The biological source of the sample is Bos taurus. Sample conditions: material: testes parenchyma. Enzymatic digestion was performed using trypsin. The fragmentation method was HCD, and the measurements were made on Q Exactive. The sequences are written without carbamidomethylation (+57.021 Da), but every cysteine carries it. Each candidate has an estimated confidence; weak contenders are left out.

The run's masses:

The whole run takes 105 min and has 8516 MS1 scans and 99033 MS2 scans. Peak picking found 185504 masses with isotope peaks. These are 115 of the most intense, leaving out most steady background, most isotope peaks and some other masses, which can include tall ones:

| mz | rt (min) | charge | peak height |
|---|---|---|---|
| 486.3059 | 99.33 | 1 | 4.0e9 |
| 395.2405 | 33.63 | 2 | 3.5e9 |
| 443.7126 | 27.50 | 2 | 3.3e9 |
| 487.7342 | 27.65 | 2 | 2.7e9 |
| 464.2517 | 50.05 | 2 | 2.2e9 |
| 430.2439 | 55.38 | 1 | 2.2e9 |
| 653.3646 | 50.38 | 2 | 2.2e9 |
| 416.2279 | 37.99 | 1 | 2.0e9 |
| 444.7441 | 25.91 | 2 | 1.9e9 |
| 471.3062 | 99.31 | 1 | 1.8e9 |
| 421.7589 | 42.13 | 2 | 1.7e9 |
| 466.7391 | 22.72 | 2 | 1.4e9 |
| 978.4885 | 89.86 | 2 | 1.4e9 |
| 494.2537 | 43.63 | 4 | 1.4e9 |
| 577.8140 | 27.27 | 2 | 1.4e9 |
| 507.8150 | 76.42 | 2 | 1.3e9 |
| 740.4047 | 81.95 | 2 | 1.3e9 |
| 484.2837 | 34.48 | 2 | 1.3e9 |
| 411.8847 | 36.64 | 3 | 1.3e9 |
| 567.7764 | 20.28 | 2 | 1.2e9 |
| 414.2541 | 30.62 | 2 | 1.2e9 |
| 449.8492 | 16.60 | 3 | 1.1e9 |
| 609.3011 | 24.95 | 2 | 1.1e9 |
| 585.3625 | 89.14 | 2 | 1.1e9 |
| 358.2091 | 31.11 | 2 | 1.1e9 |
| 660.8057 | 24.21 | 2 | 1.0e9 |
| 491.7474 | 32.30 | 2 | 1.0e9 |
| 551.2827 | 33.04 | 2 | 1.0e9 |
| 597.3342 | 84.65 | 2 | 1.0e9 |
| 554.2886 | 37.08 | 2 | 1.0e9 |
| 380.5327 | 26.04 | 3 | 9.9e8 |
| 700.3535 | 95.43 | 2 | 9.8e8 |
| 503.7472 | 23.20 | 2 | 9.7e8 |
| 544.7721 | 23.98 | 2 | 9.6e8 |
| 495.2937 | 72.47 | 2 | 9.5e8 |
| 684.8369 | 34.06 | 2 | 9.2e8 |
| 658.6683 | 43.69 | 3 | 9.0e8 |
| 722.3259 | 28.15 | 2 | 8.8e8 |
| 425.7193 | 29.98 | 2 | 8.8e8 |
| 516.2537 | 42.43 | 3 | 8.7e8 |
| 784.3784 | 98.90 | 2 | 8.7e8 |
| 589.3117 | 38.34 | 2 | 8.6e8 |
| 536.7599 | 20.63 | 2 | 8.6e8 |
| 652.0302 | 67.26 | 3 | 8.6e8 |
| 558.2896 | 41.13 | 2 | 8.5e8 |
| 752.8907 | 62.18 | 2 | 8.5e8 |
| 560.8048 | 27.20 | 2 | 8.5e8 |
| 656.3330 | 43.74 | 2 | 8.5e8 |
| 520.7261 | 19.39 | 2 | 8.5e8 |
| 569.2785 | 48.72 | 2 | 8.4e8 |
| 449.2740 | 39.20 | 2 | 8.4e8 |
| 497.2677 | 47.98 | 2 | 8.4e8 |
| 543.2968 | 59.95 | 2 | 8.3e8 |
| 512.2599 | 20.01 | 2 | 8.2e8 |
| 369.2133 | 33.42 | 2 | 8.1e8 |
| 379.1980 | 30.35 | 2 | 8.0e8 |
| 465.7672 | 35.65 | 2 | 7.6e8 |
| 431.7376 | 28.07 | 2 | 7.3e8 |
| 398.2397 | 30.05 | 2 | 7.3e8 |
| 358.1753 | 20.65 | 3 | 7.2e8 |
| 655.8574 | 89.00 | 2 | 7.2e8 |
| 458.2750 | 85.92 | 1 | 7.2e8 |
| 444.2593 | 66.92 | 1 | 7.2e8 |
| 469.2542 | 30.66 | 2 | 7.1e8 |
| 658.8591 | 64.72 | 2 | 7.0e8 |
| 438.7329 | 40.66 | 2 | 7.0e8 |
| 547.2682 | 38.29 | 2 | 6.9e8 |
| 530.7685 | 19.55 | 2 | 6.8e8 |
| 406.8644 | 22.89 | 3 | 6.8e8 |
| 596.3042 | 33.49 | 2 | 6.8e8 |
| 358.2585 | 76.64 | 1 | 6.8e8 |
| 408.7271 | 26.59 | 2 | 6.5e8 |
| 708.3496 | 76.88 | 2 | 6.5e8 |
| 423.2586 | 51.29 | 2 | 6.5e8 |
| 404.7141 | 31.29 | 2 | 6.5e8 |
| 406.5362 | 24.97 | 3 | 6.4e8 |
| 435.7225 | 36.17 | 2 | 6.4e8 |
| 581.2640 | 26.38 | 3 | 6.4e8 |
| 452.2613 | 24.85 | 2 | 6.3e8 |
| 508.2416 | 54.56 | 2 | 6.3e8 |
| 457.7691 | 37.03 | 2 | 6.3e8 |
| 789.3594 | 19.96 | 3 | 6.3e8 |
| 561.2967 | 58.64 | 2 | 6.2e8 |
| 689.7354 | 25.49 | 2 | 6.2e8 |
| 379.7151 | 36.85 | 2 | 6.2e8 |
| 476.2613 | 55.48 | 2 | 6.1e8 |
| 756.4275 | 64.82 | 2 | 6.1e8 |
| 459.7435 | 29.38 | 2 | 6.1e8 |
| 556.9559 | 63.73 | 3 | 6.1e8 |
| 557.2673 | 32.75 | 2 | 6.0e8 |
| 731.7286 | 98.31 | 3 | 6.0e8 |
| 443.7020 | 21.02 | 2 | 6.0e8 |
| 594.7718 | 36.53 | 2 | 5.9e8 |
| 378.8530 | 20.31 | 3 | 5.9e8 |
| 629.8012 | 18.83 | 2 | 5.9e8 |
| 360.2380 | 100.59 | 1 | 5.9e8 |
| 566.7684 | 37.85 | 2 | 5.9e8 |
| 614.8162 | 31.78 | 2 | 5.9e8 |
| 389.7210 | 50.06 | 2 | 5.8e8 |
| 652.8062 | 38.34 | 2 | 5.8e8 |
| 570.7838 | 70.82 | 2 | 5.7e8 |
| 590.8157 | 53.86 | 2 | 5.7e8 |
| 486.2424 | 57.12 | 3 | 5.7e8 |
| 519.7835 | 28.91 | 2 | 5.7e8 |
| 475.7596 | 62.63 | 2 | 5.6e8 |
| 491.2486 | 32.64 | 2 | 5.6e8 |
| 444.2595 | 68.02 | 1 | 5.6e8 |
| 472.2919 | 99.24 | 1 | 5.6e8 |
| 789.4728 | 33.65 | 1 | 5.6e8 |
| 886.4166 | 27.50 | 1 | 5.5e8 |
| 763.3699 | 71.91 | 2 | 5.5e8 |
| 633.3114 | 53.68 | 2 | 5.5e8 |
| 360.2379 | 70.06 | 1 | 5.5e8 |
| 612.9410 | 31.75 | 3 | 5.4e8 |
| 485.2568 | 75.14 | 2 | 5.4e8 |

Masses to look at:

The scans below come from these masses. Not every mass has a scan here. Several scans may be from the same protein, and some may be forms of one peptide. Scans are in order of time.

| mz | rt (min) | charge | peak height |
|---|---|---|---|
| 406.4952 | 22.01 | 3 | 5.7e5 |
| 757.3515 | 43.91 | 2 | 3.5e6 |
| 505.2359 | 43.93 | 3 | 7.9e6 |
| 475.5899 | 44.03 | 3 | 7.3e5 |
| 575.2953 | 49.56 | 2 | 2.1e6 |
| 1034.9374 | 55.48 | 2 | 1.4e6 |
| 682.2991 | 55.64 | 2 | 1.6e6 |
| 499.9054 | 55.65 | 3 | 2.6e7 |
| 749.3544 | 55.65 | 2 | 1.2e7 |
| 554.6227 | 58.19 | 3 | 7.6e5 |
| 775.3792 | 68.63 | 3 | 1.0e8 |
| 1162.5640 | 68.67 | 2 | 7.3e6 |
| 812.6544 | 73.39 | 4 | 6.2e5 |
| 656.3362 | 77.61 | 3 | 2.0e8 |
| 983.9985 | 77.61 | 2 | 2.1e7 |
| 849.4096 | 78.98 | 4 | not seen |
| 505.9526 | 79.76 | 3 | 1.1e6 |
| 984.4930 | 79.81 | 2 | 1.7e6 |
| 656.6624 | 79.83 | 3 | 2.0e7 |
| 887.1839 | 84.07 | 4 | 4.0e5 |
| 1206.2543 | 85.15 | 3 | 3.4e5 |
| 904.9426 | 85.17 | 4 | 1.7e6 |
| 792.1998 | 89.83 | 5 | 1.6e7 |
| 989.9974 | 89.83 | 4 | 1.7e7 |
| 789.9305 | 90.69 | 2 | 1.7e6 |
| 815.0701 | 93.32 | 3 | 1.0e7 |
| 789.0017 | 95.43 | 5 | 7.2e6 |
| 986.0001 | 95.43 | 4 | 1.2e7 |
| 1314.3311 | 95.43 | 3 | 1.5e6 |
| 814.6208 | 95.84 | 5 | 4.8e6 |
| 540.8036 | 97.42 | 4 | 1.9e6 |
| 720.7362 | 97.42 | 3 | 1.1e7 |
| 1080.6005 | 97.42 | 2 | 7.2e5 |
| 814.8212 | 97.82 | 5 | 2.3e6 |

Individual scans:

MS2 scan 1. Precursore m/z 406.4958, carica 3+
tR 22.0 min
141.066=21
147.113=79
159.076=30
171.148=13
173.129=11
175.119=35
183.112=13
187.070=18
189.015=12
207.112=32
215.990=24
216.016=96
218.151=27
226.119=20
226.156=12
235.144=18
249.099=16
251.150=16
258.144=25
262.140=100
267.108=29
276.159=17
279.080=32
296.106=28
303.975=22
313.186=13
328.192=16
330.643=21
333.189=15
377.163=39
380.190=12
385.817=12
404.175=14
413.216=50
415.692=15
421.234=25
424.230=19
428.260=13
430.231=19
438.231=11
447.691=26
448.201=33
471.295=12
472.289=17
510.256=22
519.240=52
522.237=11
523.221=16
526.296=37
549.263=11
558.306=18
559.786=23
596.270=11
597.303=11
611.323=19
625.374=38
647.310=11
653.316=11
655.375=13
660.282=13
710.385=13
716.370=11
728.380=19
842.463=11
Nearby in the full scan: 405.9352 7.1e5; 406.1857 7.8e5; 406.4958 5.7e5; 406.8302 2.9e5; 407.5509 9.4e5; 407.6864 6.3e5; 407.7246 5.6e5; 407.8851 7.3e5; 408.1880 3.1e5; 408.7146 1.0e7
Top candidate: CYSFHDNM(ox)K
Probability correct: 0.90
Source protein: Inhibitor of carbonic anhydrase (INHCA, A0A3Q1MUV9)
Assignments:
147.113: y1
296.106: a2
447.691: y7^2
330.643: y5^2
523.221: y4
415.692: y7-64^2
404.175: y6^2
660.282: y5

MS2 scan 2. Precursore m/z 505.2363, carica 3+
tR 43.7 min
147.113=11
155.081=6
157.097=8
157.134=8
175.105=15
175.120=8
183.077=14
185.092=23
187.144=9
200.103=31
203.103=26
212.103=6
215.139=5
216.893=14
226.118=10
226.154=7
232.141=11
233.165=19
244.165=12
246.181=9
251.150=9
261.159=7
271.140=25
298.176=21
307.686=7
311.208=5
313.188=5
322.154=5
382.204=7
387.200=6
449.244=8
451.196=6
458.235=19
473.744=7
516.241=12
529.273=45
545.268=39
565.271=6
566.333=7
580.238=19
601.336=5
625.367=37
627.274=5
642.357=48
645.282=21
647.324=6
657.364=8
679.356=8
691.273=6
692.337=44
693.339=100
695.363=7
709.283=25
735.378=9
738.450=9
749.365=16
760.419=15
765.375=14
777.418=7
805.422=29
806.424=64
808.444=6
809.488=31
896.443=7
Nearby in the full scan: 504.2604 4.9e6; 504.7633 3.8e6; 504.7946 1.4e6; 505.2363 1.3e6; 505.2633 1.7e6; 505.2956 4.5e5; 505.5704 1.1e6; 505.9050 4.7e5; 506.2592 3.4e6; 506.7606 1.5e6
Top candidate: SRLGDLYEEEM(ox)R
Probability correct: 0.99
Source protein: Vimentin (VIM, P48616)
Assignments:
642.357: b6
529.273: b5
805.422: b7
709.283: y5
645.282: y5-64
580.238: y4
516.241: y4-64
175.120: y1
387.200: y3-64
451.196: y3
691.273: y5-18
322.154: y2
627.274: y10-17^2

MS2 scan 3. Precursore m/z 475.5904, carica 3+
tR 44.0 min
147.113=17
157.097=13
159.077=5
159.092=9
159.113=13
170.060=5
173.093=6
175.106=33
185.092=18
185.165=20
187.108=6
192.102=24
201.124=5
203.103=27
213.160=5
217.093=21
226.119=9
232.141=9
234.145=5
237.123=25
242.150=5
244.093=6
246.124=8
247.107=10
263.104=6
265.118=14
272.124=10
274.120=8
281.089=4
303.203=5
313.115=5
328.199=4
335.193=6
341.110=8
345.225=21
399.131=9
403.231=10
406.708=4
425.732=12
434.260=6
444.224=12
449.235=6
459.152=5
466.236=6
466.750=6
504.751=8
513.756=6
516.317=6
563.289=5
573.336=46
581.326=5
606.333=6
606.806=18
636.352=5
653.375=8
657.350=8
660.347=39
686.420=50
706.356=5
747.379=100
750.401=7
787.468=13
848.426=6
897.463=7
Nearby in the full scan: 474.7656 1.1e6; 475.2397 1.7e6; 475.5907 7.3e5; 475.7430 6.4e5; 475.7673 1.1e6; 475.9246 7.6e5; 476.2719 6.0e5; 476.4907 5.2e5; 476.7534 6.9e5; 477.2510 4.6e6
Top candidate: VLSVEGPHVTCVK
Probability correct: 0.90
Source protein: Inhibitor of carbonic anhydrase (INHCA, A0A3Q1MUV9)
Assignments:
185.165: a2
606.806: y11^2
147.113: y1
504.751: y9-18^2
897.463: y8
449.235: y8^2
513.756: y9^2
606.333: y5
213.160: b2
563.289: y10^2
Likely also present: YTIGLGQAK (2+), giving b2 265.118, y4 403.231, y5 516.317, y6 573.336, y7 686.420, y8 787.468

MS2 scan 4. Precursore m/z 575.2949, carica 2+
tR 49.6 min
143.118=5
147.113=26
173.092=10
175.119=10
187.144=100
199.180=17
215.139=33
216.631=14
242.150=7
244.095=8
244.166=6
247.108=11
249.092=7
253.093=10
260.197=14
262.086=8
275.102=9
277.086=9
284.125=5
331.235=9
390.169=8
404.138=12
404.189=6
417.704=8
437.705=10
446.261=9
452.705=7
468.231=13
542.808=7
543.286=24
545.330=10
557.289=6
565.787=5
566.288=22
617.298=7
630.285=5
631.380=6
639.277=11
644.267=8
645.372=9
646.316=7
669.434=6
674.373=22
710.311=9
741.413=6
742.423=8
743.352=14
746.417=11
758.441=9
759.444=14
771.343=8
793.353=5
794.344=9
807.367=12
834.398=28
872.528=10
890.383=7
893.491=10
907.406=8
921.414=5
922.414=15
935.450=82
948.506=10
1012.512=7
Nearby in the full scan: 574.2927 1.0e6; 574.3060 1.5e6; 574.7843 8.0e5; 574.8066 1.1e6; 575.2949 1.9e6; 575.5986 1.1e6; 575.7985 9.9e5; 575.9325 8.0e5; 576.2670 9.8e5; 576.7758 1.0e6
Top candidate: TLTCEVDALK
Probability correct: 0.99
Source protein: Vimentin (VIM, P48616)
Assignments:
187.144: a2
935.450: y8
215.139: b2
834.398: y7
147.113: y1
566.288: parent-18^2
674.373: y6
260.197: y2
468.231: y8^2
545.330: y5
446.261: y4
331.235: y3
417.704: y7^2
262.086: TC internal

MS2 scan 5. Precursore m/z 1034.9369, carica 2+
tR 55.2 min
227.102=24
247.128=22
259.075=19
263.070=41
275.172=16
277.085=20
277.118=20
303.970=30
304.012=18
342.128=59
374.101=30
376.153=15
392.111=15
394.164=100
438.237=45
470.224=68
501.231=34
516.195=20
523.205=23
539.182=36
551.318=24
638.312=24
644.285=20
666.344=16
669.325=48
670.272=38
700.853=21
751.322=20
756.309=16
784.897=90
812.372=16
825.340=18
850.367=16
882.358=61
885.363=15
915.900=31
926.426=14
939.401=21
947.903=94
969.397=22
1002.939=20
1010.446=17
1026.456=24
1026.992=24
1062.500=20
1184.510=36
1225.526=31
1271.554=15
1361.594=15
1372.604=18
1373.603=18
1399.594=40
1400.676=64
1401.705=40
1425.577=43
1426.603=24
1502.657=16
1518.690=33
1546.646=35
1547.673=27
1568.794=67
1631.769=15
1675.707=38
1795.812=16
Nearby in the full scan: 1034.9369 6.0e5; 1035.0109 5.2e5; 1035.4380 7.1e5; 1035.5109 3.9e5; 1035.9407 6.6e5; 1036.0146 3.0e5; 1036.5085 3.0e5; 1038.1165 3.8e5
Top candidate: SSPEDKPAGGEESQFEM(ox)DI
Probability correct: 0.99
Source protein: Eukaryotic translation initiation factor 4E-binding protein 1 (EIF4EBP1, Q0P5A7)
Assignments:
394.164: y3
947.903: y17^2
470.224: PEDK internal
342.128: PED internal
1425.577: y13
1399.594: b14
1675.707: b16
670.272: y5
1184.510: b12
539.182: FEM(ox)D internal
1546.646: b15
915.900: y17-64^2
374.101: EM(ox)D-18 internal
638.312: PEDKPA internal
523.205: y4
247.128: y2
969.397: b18^2
939.401: y17-17^2
1002.939: parent-64^2
644.285: b6
516.195: b5
812.372: b8
885.363: y7
1271.554: b13
392.111: EM(ox)D internal
376.153: y3-18
926.426: b10

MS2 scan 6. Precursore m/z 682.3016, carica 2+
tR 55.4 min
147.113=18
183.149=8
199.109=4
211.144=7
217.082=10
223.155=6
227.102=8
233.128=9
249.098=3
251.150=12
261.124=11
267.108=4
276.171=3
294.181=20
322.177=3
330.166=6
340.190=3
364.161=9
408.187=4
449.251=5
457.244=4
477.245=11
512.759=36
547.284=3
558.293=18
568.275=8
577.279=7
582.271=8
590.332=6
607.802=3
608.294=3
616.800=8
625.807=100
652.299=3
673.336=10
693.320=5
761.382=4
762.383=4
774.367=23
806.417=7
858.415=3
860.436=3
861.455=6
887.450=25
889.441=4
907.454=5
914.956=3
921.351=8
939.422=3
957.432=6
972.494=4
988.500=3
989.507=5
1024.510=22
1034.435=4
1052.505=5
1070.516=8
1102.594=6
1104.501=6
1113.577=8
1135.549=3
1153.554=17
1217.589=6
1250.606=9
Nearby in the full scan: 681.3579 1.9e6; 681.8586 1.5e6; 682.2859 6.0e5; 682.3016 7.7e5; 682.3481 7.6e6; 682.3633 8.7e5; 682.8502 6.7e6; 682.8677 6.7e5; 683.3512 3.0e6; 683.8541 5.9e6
Top candidate: SELLDACTFHGN
Probability correct: 0.90
Source protein: Inhibitor of carbonic anhydrase (INHCA, A0A3Q1MUV9)
Assignments:
217.082: b2
921.351: y8
330.166: b3
1034.435: y9
Likely also present: IPEHLTDTYFK (2+), giving y1 147.113, b2 211.144, y2 294.181, y3 457.244, b4 477.245, y4 558.293, b5 590.332, y6 774.367, y7 887.450, b8 907.454, y8 1024.510, b9 1070.516, y9 1153.554, b10 1217.589, y10 1250.606

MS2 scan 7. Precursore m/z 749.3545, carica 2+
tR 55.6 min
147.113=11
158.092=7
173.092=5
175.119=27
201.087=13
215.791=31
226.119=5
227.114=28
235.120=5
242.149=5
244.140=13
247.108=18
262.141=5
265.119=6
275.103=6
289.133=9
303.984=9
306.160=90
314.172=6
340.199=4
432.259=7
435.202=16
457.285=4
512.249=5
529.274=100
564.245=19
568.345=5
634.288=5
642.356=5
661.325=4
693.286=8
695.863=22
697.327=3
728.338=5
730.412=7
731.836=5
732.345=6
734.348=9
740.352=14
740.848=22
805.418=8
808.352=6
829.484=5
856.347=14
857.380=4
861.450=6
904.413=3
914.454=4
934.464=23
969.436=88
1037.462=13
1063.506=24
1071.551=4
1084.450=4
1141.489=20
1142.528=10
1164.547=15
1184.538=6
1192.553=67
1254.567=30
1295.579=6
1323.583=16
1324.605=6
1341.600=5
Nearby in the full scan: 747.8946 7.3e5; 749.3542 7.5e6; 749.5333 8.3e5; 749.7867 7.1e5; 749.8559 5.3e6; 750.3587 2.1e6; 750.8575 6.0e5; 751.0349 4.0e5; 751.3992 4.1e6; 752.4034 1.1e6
Relative to scan 2, this peptide measures about 15.99 Da lighter. Shared peaks include that scan's b5, b6, b7 and y1. Moved by the same mass: that scan's y2 to 306.160, y3 to 435.202, y4 to 564.245, y5 to 693.286.
Top candidate: SRLGDLYEEEMR
Probability correct: 0.99
Source protein: Vimentin (VIM, P48616)
Assignments:
529.274: b5
306.160: y2
969.436: y7
1192.553: b10
1254.567: y10
227.114: b2-17
175.119: y1
1063.506: b9
934.464: b8
740.848: parent-18^2 M+1
1141.489: y9
564.245: y4
435.202: y3
1323.583: b11
1164.547: a10
740.352: parent-18^2
856.347: y6
244.140: b2
289.133: y2-17
693.286: y5
805.418: b7
158.092: y1-17
642.356: b6
512.249: b5-17
340.199: b3-17
697.327: y11-17^2

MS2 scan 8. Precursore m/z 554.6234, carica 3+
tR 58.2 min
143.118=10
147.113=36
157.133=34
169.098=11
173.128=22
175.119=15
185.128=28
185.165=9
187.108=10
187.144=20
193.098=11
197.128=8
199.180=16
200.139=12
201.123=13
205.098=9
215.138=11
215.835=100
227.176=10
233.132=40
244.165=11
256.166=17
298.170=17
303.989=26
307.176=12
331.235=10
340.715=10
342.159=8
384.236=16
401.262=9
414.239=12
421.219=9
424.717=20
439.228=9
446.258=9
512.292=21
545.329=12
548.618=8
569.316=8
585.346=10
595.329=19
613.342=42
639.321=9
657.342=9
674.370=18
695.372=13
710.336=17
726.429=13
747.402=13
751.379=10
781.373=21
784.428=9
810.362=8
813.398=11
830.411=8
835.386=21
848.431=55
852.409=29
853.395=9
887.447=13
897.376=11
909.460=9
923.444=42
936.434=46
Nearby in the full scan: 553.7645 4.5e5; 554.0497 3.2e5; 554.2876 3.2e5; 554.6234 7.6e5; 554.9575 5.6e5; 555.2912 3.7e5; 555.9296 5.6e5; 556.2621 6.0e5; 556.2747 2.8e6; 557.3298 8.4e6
Top candidate: RQVQTLTCEVDALK with an M+1 precursor
Probability correct: 0.90
Source protein: Vimentin (VIM, P48616)
Assignments:
613.342: b5
147.113: y1
512.292: b4
595.329: b5-18
674.370: y6
298.170: b5-18^2
384.236: b3
726.429: b6
545.329: y5
414.239: b7^2
307.176: b5^2
331.235: y3
585.346: a5
446.258: y4
657.342: y6-17
639.321: y11^2
548.618: parent-17^3

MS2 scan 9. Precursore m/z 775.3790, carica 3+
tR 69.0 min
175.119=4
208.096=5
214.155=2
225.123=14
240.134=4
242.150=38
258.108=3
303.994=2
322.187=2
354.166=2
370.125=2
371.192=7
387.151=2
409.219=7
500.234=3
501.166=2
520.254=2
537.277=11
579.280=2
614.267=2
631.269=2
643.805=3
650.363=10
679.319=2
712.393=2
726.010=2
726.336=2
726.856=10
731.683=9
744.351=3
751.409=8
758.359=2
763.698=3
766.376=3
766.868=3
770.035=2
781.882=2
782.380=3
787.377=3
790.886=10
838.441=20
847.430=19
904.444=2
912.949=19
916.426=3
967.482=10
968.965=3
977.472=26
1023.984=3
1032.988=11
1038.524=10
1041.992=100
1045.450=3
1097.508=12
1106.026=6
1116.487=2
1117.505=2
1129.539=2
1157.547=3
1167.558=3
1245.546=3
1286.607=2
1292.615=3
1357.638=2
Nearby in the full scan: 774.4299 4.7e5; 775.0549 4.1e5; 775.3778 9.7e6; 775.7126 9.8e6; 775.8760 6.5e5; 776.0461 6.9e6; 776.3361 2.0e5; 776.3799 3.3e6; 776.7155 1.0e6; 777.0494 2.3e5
Top candidate: LQEEMLQREEAESTLQSFR
Probability correct: 0.99
Source protein: Vimentin (VIM, P48616)
Assignments:
1041.992: y17^2
242.150: b2
977.472: y16^2
838.441: y7
847.430: y14^2
912.949: y15^2
225.123: b2-17
1097.508: y18-17^2
1032.988: y17-18^2
537.277: y4
1038.524: y9
967.482: y8
790.886: y13^2
650.363: y5
726.856: y12^2
751.409: y6
371.192: b3
409.219: y3
1106.026: y18^2
175.119: y1
968.965: y16-17^2
782.380: y13-17^2
258.108: QE internal
500.234: b4
744.351: b6
1167.558: y10
643.805: b10^2
214.155: a2
1286.607: b10
781.882: y13-18^2
679.319: b11^2
631.269: b5
387.151: QEE internal
322.187: y2
1357.638: b11
354.166: b3-17
520.254: y4-17
579.280: b9^2

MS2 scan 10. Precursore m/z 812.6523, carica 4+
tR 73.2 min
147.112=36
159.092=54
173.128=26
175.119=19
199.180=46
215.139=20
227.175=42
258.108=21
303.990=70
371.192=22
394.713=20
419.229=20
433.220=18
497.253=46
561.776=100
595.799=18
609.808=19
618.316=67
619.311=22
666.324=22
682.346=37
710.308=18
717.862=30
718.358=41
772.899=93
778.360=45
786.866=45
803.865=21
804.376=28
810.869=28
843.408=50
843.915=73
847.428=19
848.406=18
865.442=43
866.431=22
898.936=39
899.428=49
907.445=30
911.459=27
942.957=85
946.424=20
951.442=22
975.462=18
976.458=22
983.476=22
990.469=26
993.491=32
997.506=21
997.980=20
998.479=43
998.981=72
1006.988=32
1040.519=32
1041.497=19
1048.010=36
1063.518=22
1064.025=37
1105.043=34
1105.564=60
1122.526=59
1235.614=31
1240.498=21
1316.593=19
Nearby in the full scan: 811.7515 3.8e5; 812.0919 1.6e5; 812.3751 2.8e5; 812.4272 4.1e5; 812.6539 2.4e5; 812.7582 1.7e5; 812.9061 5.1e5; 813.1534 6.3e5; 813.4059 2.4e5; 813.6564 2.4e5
Top candidate: KLHDEEIQELQAQIQEQHVQIDM(ox)DVSK
Probability correct: 0.90
Source protein: Vimentin (VIM, P48616)
Assignments:
561.776: b9^2
772.899: b13-18^2
942.957: y16^2
843.915: y14^2 M+1
998.981: y17-17^2 M+1
618.316: b10^2
1122.526: b9
843.408: y14^2
497.253: b8^2
778.360: y13-17^2
786.866: y13^2
865.442: b7
998.479: y17-17^2
718.358: b12^2 M+1
898.936: y15-17^2
1064.025: y18^2 M+1
682.346: b11^2
147.112: y1
1006.988: y17^2
1040.519: y26^3
993.491: b8
1235.614: b10
907.445: y15^2
717.862: b12^2
951.442: y8
371.192: EIQ internal
1063.518: y18^2
976.458: b8-17
258.108: QE internal
997.980: y17-18^2
847.428: b7-18
609.808: b10-17^2
433.220: b7^2
848.406: b7-17
710.308: y6

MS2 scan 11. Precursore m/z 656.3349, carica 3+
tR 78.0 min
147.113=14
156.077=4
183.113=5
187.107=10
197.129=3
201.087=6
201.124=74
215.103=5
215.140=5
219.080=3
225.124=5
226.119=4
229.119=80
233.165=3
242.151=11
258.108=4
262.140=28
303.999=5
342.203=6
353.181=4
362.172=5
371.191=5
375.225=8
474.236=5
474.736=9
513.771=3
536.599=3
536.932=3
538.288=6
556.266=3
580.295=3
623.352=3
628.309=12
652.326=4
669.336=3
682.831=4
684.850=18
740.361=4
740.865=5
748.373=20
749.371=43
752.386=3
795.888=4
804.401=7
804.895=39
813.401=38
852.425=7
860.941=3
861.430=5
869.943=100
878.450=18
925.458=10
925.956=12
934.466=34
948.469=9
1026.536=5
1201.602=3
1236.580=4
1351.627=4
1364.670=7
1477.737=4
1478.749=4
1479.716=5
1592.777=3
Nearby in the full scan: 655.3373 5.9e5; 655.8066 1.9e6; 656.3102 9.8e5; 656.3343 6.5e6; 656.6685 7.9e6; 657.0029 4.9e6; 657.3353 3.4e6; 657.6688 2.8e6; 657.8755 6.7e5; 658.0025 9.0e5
Top candidate: VELQELNDRFANYIDK
Probability correct: 0.99
Source protein: Vimentin (VIM, P48616)
Assignments:
869.943: y14^2
229.119: b2
201.124: a2
749.371: y12^2
804.895: y13-17^2
813.401: y13^2
934.466: y15^2
262.140: y2
684.850: y11^2
147.113: y1
628.309: y10^2
925.956: y15-17^2
242.151: LQ internal
925.458: y15-18^2
375.225: y3
852.425: y7-18
804.401: y13-18^2
342.203: b3
538.288: y4
861.430: y14-17^2
740.865: y12-17^2
371.191: ELQ internal
1026.536: y8
1479.716: y12-18
652.326: y5
740.361: y12-18^2
353.181: y6-18^2
258.108: QE internal
513.771: y8^2
580.295: y14^3
860.941: y14-18^2
1592.777: b13

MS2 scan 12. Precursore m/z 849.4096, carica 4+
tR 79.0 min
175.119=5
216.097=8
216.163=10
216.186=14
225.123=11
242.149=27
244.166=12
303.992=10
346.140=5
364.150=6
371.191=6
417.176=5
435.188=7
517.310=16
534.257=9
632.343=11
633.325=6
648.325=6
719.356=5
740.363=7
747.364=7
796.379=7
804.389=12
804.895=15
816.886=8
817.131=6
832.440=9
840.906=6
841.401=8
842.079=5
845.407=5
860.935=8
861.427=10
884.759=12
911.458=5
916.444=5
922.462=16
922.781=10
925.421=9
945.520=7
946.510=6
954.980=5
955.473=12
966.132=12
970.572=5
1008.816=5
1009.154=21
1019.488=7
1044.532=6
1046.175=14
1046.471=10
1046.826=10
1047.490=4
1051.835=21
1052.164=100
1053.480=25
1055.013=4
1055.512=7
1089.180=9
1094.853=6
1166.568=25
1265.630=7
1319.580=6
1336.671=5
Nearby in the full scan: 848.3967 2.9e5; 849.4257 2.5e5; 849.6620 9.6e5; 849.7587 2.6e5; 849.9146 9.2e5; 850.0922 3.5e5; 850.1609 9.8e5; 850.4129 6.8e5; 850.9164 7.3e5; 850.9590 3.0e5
Relative to scan 9, the neutral mass is about 1070.49 Da heavier. Recurring here: that scan's b2, b3 and y1.
Top candidate: LQEEMLQREEAESTLQSFRQDVDN(deam)ASLAR
Probability correct: 0.90
Source protein: Vimentin (VIM, P48616)
Assignments:
242.149: b2
1051.835: y27^3
517.310: y5
804.895: y14^2 M+1
804.389: y14^2
632.343: y6
225.123: b2-17
860.935: y15^2
1055.512: y19^2 M+1
740.363: y13^2
747.364: y7
1019.488: y18^2
371.191: b3
1008.816: y26^3
911.458: y16^2
954.980: y17^2
175.119: y1
1055.013: y19^2

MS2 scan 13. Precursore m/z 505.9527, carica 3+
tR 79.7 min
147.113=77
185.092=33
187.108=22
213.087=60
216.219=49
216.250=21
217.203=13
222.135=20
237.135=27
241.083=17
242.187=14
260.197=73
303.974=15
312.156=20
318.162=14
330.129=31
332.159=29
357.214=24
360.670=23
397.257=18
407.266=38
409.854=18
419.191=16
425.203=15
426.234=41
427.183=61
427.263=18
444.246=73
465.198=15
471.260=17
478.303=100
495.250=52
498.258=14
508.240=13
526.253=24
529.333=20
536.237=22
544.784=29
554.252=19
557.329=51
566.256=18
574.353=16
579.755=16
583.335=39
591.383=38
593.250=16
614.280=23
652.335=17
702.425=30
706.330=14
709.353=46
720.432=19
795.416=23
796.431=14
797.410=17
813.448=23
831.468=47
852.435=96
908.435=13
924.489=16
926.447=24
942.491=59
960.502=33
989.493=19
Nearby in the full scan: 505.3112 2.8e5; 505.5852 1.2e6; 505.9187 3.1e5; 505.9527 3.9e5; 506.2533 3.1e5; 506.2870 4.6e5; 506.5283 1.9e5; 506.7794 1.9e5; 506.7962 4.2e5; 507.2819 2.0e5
Top candidate: KVESLQE(-h2o)EIAFLK
Probability correct: 0.80
Not ruled out: KVESLQEE(-h2o)IAFLK (0.05)
Source protein: Vimentin (VIM, P48616)
Assignments for the leading candidate:
478.303: y4
147.113: y1
444.246: b4
260.197: y2
942.491: y8-17
557.329: b5
831.468: y7
426.234: b4-18
407.266: y3
591.383: y5
702.425: y6-18
357.214: b3
813.448: y7-18
529.333: a5
720.432: y6
471.260: y8-18^2
574.353: y5-17
425.203: E(-h2o)EIA internal
796.431: b7
242.187: y2-18
908.435: b8-17

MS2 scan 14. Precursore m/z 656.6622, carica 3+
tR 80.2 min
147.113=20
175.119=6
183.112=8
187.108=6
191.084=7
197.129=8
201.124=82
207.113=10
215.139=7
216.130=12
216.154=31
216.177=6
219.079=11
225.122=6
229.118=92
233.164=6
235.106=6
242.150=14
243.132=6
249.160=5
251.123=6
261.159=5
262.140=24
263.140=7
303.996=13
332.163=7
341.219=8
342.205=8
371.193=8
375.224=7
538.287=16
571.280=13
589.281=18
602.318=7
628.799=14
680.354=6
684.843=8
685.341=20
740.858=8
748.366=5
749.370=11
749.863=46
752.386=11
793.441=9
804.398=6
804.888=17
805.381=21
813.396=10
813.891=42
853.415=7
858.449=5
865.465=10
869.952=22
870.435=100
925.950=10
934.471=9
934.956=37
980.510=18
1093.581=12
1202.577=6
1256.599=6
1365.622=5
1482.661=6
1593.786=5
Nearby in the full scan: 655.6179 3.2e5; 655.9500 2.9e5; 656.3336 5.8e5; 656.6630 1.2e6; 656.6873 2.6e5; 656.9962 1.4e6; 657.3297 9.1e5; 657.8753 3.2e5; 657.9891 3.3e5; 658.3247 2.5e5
Relative to scan 11, the neutral mass is about 0.98 Da heavier. Shared peaks include scan 11's b2, b3, y1, y2, y3 and y4. Moved by the same mass, divided by the ion's charge: that scan's y10^2 to 628.799, y11^2 to 685.341, y12^2 to 749.863, y13^2 to 813.891, y14^2 to 870.435.
Top candidate: VELQELNDRFAN(deam)YIDK
Probability correct: 0.85
Not ruled out: VELQELN(deam)DRFANYIDK (0.15)
Source protein: Vimentin (VIM, P48616)
Assignments for the leading candidate:
870.435: y14^2
229.118: b2
201.124: a2
749.863: y12^2
813.891: y13^2
934.956: y15^2
262.140: y2
805.381: y13-17^2
685.341: y11^2
147.113: y1
804.888: y13-18^2
538.287: y4
242.150: LQ internal
628.799: y10^2
925.950: y15-18^2
740.858: y12-18^2
371.193: ELQ internal
342.205: b3
853.415: y7-18
215.139: EL-28 internal
375.224: y3
225.122: EL-18 internal
243.132: EL internal
1256.599: y10

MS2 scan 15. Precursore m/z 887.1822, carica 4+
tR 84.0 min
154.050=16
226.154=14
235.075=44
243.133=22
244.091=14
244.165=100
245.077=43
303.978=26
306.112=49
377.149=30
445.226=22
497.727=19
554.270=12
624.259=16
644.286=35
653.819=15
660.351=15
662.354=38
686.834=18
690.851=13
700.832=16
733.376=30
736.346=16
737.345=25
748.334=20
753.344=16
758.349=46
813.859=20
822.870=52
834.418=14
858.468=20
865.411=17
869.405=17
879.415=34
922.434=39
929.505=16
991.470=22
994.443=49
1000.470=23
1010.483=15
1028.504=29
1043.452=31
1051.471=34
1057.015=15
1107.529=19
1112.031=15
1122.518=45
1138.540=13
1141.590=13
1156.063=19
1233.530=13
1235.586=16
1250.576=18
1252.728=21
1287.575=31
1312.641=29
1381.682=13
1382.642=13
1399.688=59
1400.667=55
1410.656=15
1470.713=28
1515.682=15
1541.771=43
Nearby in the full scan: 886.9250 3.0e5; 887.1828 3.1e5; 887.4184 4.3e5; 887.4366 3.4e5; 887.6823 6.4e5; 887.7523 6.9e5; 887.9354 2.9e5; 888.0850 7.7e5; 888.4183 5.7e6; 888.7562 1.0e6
Top candidate: LHDEEIQELQAQIQEQHVQIDM(ox)DVSKPDLT
Probability correct: 0.90
Source protein: Vimentin (VIM, P48616)
Assignments:
994.443: b8
737.345: b6
991.470: y17-17^2
445.226: y4
1107.529: b9
1156.063: y20^2
497.727: b8^2
865.411: b7
1235.586: b10
624.259: b5
1112.031: y19-17^2
653.819: b11^2
660.351: y6
554.270: b9^2

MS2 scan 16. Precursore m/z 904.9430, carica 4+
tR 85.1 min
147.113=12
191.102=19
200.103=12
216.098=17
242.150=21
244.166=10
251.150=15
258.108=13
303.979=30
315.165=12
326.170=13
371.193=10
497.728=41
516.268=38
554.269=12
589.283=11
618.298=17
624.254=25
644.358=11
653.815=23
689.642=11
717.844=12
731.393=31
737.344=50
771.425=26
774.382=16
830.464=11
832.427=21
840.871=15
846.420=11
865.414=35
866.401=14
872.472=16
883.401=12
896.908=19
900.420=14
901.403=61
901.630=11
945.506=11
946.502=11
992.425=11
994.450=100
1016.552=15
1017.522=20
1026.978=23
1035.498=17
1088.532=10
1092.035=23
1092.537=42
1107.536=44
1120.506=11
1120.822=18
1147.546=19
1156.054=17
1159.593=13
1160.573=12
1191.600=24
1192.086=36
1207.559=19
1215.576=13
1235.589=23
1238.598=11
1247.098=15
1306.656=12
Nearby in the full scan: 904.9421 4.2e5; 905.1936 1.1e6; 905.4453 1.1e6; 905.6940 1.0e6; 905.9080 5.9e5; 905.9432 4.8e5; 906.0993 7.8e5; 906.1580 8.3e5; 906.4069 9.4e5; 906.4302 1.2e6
Relative to scan 15, the neutral mass is about 71.04 Da heavier. The peaks in common include that scan's b6, b7, b8, b8^2, b9, b9^2, b10 and b11^2. Shifted by that mass, divided by the ion's charge: scan 15's y4 to 516.268 (y5 here), y6 to 731.393 (y7 here), y20^2 to 1191.600 (y21^2 here).
Top candidate: LHDEEIQELQAQIQEQHVQIDM(ox)DVSKPDLTA
Probability correct: 0.99
Source protein: Vimentin (VIM, P48616)
Assignments:
994.450: b8
737.344: b6
1107.536: b9
1092.537: y10
497.728: b8^2
516.268: y5
865.414: b7
731.393: y7
624.254: b5
1191.600: y21^2
653.815: b11^2
1092.035: y19^2
1235.589: b10
1026.978: b17-17^2
242.150: IQ internal
191.102: y2
1207.559: y11
1147.546: y20-17^2
1156.054: y20^2
1035.498: b17^2
618.298: b10^2
774.382: b13^2
251.150: b2
1247.098: y22-17^2
258.108: QE internal
326.170: PDL internal
554.269: b9^2
200.103: QA internal
717.844: b12^2
644.358: y6
946.502: y9 M+1
945.506: y9
830.464: y8
371.193: EIQ internal

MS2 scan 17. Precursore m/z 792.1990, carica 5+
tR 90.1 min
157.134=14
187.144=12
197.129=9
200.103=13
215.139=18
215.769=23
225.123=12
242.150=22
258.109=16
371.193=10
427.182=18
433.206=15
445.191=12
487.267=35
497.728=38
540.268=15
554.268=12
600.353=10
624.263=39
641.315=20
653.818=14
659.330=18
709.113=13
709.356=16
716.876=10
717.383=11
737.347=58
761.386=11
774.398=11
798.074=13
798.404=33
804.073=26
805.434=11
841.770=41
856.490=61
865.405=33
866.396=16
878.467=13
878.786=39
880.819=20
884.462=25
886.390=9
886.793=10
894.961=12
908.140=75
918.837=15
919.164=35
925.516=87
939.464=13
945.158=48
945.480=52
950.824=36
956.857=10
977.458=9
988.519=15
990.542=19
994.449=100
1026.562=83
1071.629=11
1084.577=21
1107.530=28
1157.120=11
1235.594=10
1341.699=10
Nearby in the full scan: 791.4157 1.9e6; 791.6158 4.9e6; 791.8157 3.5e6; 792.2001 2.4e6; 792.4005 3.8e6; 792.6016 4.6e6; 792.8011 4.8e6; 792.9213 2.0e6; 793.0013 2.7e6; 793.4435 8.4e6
Relative to scan 16, the neutral mass is about 340.22 Da heavier. Shared peaks include scan 16's b7, b8, b8^2, b9, b9^2, b10, b11^2 and b13^2. Moved by the same mass: that scan's y5 to 856.490 (y8 here), y7 to 1071.629 (y10 here).
Top candidate: LHDEEIQELQAQIQEQHVQIDM(ox)DVSKPDLTAALR
Probability correct: 0.90
Source protein: Vimentin (VIM, P48616)
Assignments:
994.449: b8
908.140: y24^3
856.490: y8
737.347: b6
841.770: y22^3
624.263: b5
497.728: b8^2
950.824: y25^3
865.405: b7
1107.530: b9
804.073: b20^3
884.462: y23^3
242.150: IQ internal
215.139: LT internal
258.109: QE internal
709.356: a6
988.519: y26^3
433.206: b7^2
653.818: b11^2
200.103: QA internal
894.961: y16^2
554.268: b9^2
187.144: LT-28 internal
717.383: y13^2 M+1
774.398: b13^2
1071.629: y10
761.386: y20^3
371.193: EIQ internal
1235.594: b10
716.876: y13^2
197.129: LT-18 internal
Likely also present: ELDSITPEVLPGWK (2+), giving b4 445.191, y4 487.267, y5 600.353, b6 659.330, y8 925.516, y9 1026.562, y12 1341.699

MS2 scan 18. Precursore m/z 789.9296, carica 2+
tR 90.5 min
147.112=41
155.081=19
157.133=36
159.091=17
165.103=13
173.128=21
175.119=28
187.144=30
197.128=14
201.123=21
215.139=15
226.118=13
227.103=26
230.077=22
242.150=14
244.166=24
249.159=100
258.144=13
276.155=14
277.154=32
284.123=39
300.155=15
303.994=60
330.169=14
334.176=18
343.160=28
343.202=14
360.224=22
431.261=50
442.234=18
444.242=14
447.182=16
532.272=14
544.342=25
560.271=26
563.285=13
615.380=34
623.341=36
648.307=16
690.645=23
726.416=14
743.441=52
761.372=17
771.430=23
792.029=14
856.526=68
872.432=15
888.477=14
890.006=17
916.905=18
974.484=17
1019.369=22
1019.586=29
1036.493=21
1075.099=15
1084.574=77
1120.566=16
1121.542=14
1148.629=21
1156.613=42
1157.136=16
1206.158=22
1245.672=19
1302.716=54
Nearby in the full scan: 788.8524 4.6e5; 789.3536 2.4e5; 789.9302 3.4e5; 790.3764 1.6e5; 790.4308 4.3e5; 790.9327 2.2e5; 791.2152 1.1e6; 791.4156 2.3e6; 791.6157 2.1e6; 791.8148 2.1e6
Top candidate: YLGPEYLQAIANVK
Probability correct: 0.99
Source protein: Inhibitor of carbonic anhydrase (INHCA, A0A3Q1MUV9)
Assignments:
249.159: a2
856.526: y8
743.441: y7
431.261: y4
147.112: y1
284.123: GPE internal
623.341: y11^2
615.380: y6
277.154: b2
1019.586: y9
560.271: b5
544.342: y5
360.224: y3
1148.629: y10
1245.672: y11
334.176: b3
532.272: a5
726.416: y7-17

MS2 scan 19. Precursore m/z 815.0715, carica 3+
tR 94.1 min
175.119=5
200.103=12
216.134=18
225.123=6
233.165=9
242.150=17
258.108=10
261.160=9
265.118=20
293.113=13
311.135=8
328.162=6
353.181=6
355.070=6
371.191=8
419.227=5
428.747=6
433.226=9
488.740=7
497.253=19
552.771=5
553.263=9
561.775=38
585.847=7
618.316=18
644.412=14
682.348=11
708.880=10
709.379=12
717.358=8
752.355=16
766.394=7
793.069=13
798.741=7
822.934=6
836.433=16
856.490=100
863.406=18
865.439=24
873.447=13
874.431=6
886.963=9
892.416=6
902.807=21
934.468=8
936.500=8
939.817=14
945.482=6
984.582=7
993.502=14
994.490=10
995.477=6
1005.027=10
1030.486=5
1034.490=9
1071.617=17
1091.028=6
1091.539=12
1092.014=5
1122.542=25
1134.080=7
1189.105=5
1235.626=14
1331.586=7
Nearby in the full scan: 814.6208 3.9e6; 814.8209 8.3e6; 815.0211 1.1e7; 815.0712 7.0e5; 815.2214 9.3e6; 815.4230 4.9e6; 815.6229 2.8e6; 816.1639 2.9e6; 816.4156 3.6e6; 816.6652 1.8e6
Top candidate: KLHDEEIQELQAQIQEQHVQ
Probability correct: 0.45
Source protein: Vimentin (VIM, P48616), if the peptide is right
Assignments:
561.775: b9^2
1122.542: b9
865.439: b7
497.253: b8^2
618.316: b10^2
752.355: b6
993.502: b8
1235.626: b10
1091.539: b18-17^2 M+1
682.348: b11^2
553.263: b9-17^2
433.226: b7^2
717.358: y12-17^2
371.191: EIQ internal
488.740: b8-17^2
353.181: EIQ-18 internal
1091.028: b18-17^2
328.162: QAQ internal
552.771: b9-18^2

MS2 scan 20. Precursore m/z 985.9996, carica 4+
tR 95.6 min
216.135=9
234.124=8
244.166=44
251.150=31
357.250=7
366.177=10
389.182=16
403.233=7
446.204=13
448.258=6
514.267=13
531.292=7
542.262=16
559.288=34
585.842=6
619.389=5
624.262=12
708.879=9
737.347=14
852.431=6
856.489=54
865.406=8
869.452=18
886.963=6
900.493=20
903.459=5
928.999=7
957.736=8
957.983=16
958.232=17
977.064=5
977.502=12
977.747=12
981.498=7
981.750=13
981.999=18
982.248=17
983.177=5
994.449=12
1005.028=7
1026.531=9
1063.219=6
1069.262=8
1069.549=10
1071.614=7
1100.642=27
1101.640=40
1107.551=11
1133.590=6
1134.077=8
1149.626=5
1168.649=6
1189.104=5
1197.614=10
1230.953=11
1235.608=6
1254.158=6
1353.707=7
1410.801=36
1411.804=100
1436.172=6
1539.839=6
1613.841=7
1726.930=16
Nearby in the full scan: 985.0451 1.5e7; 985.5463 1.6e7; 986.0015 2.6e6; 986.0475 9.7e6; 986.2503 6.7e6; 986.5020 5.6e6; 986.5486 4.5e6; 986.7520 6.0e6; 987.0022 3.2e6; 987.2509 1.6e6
Compared with scan 17, this peptide measures about 15.99 Da lighter. Recurring here: scan 17's b5, b6, b7, b8, b9, b10, y8 and y10. Shifted by that mass, divided by the ion's charge: that scan's y13^2 to 708.879, y16^2 to 886.963, y26^3 to 983.177.
Top candidate: LHDEEIQELQAQIQEQHVQIDMDVSKPDLTAALR
Probability correct: 0.99
Source protein: Vimentin (VIM, P48616)
Assignments:
856.489: y8
251.150: b2
981.999: parent-17^4 M+1
982.248: parent-17^4 M+2
737.347: b6
981.750: parent-17^4
994.449: b8
624.262: b5
1230.953: y32^3
1107.551: b9
1197.614: y21^2
366.177: b3
708.879: y13^2
865.406: b7
1005.028: y18^2
1071.614: y10
1353.707: y24^2
981.498: parent-18^4
585.842: y11^2
1254.158: y22^2
886.963: y16^2
1133.590: y20^2
1235.608: b10
983.177: y26^3
1189.104: y21-17^2

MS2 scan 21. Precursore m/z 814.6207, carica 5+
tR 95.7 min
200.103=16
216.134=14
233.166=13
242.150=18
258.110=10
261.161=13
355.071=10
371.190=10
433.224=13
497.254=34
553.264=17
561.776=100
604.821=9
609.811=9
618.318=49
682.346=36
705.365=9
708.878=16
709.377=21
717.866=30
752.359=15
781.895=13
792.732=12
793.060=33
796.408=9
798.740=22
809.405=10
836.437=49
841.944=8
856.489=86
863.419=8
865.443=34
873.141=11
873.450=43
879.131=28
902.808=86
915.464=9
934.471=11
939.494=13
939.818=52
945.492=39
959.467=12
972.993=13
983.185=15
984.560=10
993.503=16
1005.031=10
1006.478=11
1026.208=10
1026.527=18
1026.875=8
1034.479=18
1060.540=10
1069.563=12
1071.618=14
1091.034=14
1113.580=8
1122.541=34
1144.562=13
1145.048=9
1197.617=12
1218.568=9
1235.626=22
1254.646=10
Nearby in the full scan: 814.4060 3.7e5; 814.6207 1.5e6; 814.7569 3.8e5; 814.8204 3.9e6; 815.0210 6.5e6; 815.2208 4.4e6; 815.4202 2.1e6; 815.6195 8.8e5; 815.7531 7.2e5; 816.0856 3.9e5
Relative to scan 20, the neutral mass is about 128.10 Da heavier. Recurring here: scan 20's y8, y10, y13^2, y18^2, y21^2 and y26^3. Shifted by that mass: that scan's b5 to 752.359 (b6 here), b6 to 865.443 (b7 here), b7 to 993.503 (b8 here), b8 to 1122.541 (b9 here), b9 to 1235.626 (b10 here).
Top candidate: KLHDEEIQELQAQIQEQHVQIDMDVSKPDLTAALR
Probability correct: 0.90
Source protein: Vimentin (VIM, P48616)
Assignments:
561.776: b9^2
902.808: y24^3
856.489: y8
618.318: b10^2
836.437: y22^3
945.492: y25^3
682.346: b11^2
865.443: b7
1122.541: b9
497.254: b8^2
717.866: b12^2
879.131: y23^3
1235.626: b10
798.740: y21^3
709.377: y13^2 M+1
242.150: IQ internal
553.264: b9-17^2
200.103: QA internal
993.503: b8
708.878: y13^2
752.359: b6
983.185: y26^3
1091.034: b18-17^2
1071.618: y10
216.134: SK internal
781.895: b13^2
433.224: b7^2
1197.617: y21^2
1005.031: y18^2
258.110: QE internal
1026.208: y27^3
1060.540: y19-17^2
609.811: b10-17^2

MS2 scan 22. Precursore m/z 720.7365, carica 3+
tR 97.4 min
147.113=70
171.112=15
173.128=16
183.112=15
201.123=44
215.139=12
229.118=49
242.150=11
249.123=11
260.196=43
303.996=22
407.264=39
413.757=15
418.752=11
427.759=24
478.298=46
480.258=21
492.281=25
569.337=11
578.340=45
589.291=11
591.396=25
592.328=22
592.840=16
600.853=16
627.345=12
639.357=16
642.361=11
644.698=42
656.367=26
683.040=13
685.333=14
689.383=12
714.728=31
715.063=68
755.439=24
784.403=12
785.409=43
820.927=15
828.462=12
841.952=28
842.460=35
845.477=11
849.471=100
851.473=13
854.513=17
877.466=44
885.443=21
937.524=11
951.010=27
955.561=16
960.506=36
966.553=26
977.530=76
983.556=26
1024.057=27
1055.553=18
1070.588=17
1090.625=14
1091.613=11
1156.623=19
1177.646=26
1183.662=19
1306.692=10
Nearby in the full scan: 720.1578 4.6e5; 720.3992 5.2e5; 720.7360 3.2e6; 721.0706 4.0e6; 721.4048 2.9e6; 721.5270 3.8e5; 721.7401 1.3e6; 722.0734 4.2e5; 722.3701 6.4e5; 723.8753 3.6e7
Top candidate: LDLERKVESLQEEIAFLK
Probability correct: 0.99
Source protein: Vimentin (VIM, P48616)
Assignments:
849.471: y7
977.530: y8
147.113: y1
715.063: parent-17^3
229.118: b2
478.298: y4
877.466: b15^2
201.123: a2
785.409: b13^2
260.196: y2
644.698: y16^3
407.264: y3
960.506: y8-17
842.460: b14^2 M+1
714.728: parent-18^3
841.952: b14^2
1024.057: y17^2
951.010: b16^2
966.553: y16^2
656.367: b11^2
983.556: b8
1177.646: y10
591.396: y5
492.281: b8^2
427.759: b7^2
755.439: b6
592.328: b10^2
480.258: y8-18^2
1183.662: b10
854.513: b7
1070.588: b9
955.561: a8
1090.625: y9
683.040: y17^3
627.345: b5
242.150: LQ internal
845.477: y14^2
418.752: b7-18^2
1306.692: y11
Likely also present: VALTGLTVAEYFR (2+), giving b2 171.112, y5 685.333, y6 784.403, y7 885.443, y9 1055.553

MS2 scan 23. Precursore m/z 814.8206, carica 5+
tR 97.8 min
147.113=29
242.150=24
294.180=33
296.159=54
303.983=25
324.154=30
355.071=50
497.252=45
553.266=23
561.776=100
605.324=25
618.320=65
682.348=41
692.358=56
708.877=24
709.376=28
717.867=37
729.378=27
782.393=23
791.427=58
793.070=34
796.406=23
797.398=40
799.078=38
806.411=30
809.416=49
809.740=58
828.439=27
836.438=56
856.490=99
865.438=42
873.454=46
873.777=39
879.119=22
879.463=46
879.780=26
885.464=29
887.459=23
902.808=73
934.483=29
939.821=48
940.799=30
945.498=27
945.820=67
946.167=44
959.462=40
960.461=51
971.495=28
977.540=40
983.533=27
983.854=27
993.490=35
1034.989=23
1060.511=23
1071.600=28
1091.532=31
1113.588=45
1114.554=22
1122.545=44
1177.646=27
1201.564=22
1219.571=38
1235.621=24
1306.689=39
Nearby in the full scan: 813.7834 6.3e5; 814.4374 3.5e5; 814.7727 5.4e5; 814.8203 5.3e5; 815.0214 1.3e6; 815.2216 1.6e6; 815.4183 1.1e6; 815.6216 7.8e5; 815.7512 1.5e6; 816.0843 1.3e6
Top candidate: KLHDEEIQELQAQIQEQHVQIDMDVSKPDLTAALR with an M+1 precursor
Probability correct: 0.85
Source protein: Vimentin (VIM, P48616)
Assignments:
561.776: b9^2
856.490: y8
902.808: y24^3
618.320: b10^2
836.438: y22^3
497.252: b8^2
1122.545: b9
865.438: b7
682.348: b11^2
717.867: b12^2
993.490: b8
1071.600: y10
709.376: y13^2 M+1
945.498: y25^3
1235.621: b10
708.877: y13^2
553.266: b9-17^2
879.119: y23^3

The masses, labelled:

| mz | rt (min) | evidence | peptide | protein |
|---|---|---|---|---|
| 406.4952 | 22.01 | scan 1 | CYSFHDNM(ox)K | INHCA |
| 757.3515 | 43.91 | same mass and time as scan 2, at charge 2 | SRLGDLYEEEM(ox)R | VIM |
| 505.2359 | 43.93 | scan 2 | SRLGDLYEEEM(ox)R | VIM |
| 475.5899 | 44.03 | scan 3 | VLSVEGPHVTCVK | INHCA |
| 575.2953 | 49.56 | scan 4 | TLTCEVDALK | VIM |
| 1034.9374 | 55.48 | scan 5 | SSPEDKPAGGEESQFEM(ox)DI | EIF4EBP1 |
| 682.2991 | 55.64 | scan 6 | SELLDACTFHGN | INHCA |
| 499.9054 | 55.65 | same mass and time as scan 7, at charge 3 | SRLGDLYEEEMR | VIM |
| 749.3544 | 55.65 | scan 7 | SRLGDLYEEEMR | VIM |
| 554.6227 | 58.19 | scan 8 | RQVQTLTCEVDALK with an M+1 precursor | VIM |
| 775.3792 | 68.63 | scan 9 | LQEEMLQREEAESTLQSFR | VIM |
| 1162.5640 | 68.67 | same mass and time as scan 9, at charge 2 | LQEEMLQREEAESTLQSFR | VIM |
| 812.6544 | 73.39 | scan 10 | KLHDEEIQELQAQIQEQHVQIDM(ox)DVSK | VIM |
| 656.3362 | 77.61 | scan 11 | VELQELNDRFANYIDK | VIM |
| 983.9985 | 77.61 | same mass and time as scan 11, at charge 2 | VELQELNDRFANYIDK | VIM |
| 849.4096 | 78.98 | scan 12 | LQEEMLQREEAESTLQSFRQDVDN(deam)ASLAR | VIM |
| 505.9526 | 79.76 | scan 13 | KVESLQE(-h2o)EIAFLK (site uncertain) | VIM |
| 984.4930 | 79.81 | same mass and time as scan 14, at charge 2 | VELQELNDRFAN(deam)YIDK (site uncertain) | VIM |
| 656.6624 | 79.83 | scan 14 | VELQELNDRFAN(deam)YIDK (site uncertain) | VIM |
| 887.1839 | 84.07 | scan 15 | LHDEEIQELQAQIQEQHVQIDM(ox)DVSKPDLT | VIM |
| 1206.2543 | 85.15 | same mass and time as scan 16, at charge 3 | LHDEEIQELQAQIQEQHVQIDM(ox)DVSKPDLTA | VIM |
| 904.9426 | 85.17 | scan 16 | LHDEEIQELQAQIQEQHVQIDM(ox)DVSKPDLTA | VIM |
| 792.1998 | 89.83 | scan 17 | LHDEEIQELQAQIQEQHVQIDM(ox)DVSKPDLTAALR | VIM |
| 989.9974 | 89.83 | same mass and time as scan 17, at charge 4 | LHDEEIQELQAQIQEQHVQIDM(ox)DVSKPDLTAALR | VIM |
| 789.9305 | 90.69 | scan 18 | YLGPEYLQAIANVK | INHCA |
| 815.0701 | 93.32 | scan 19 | KLHDEEIQELQAQIQEQHVQ (only a guess) | VIM, if the peptide is right |
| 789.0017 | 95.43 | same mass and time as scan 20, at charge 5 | LHDEEIQELQAQIQEQHVQIDMDVSKPDLTAALR | VIM |
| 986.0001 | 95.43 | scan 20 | LHDEEIQELQAQIQEQHVQIDMDVSKPDLTAALR | VIM |
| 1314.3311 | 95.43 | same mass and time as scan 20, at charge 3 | LHDEEIQELQAQIQEQHVQIDMDVSKPDLTAALR | VIM |
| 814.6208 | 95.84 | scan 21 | KLHDEEIQELQAQIQEQHVQIDMDVSKPDLTAALR | VIM |
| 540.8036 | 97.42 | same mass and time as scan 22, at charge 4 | LDLERKVESLQEEIAFLK | VIM |
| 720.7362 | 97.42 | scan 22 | LDLERKVESLQEEIAFLK | VIM |
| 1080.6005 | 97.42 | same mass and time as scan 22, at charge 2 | LDLERKVESLQEEIAFLK | VIM |
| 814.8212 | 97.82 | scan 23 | KLHDEEIQELQAQIQEQHVQIDMDVSKPDLTAALR with an M+1 precursor | VIM |

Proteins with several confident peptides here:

- Scans 1, 3, 6 and 18: 4 peptides of Inhibitor of carbonic anhydrase (INHCA, A0A3Q1MUV9). These scans cover residues 38-46, 48-60, 679-692 and 697-708 of its 708 residues.
- Scans 2, 4, 7, 8, 9, 10, 11, 12, 13, 14, 15, 16, 17, 20, 21, 22 and 23: 13 peptides of Vimentin (VIM, P48616). These scans cover residues 105-120, 144-155, 189-270 and 321-334 of its 466 residues. Scan 19 may belong here too.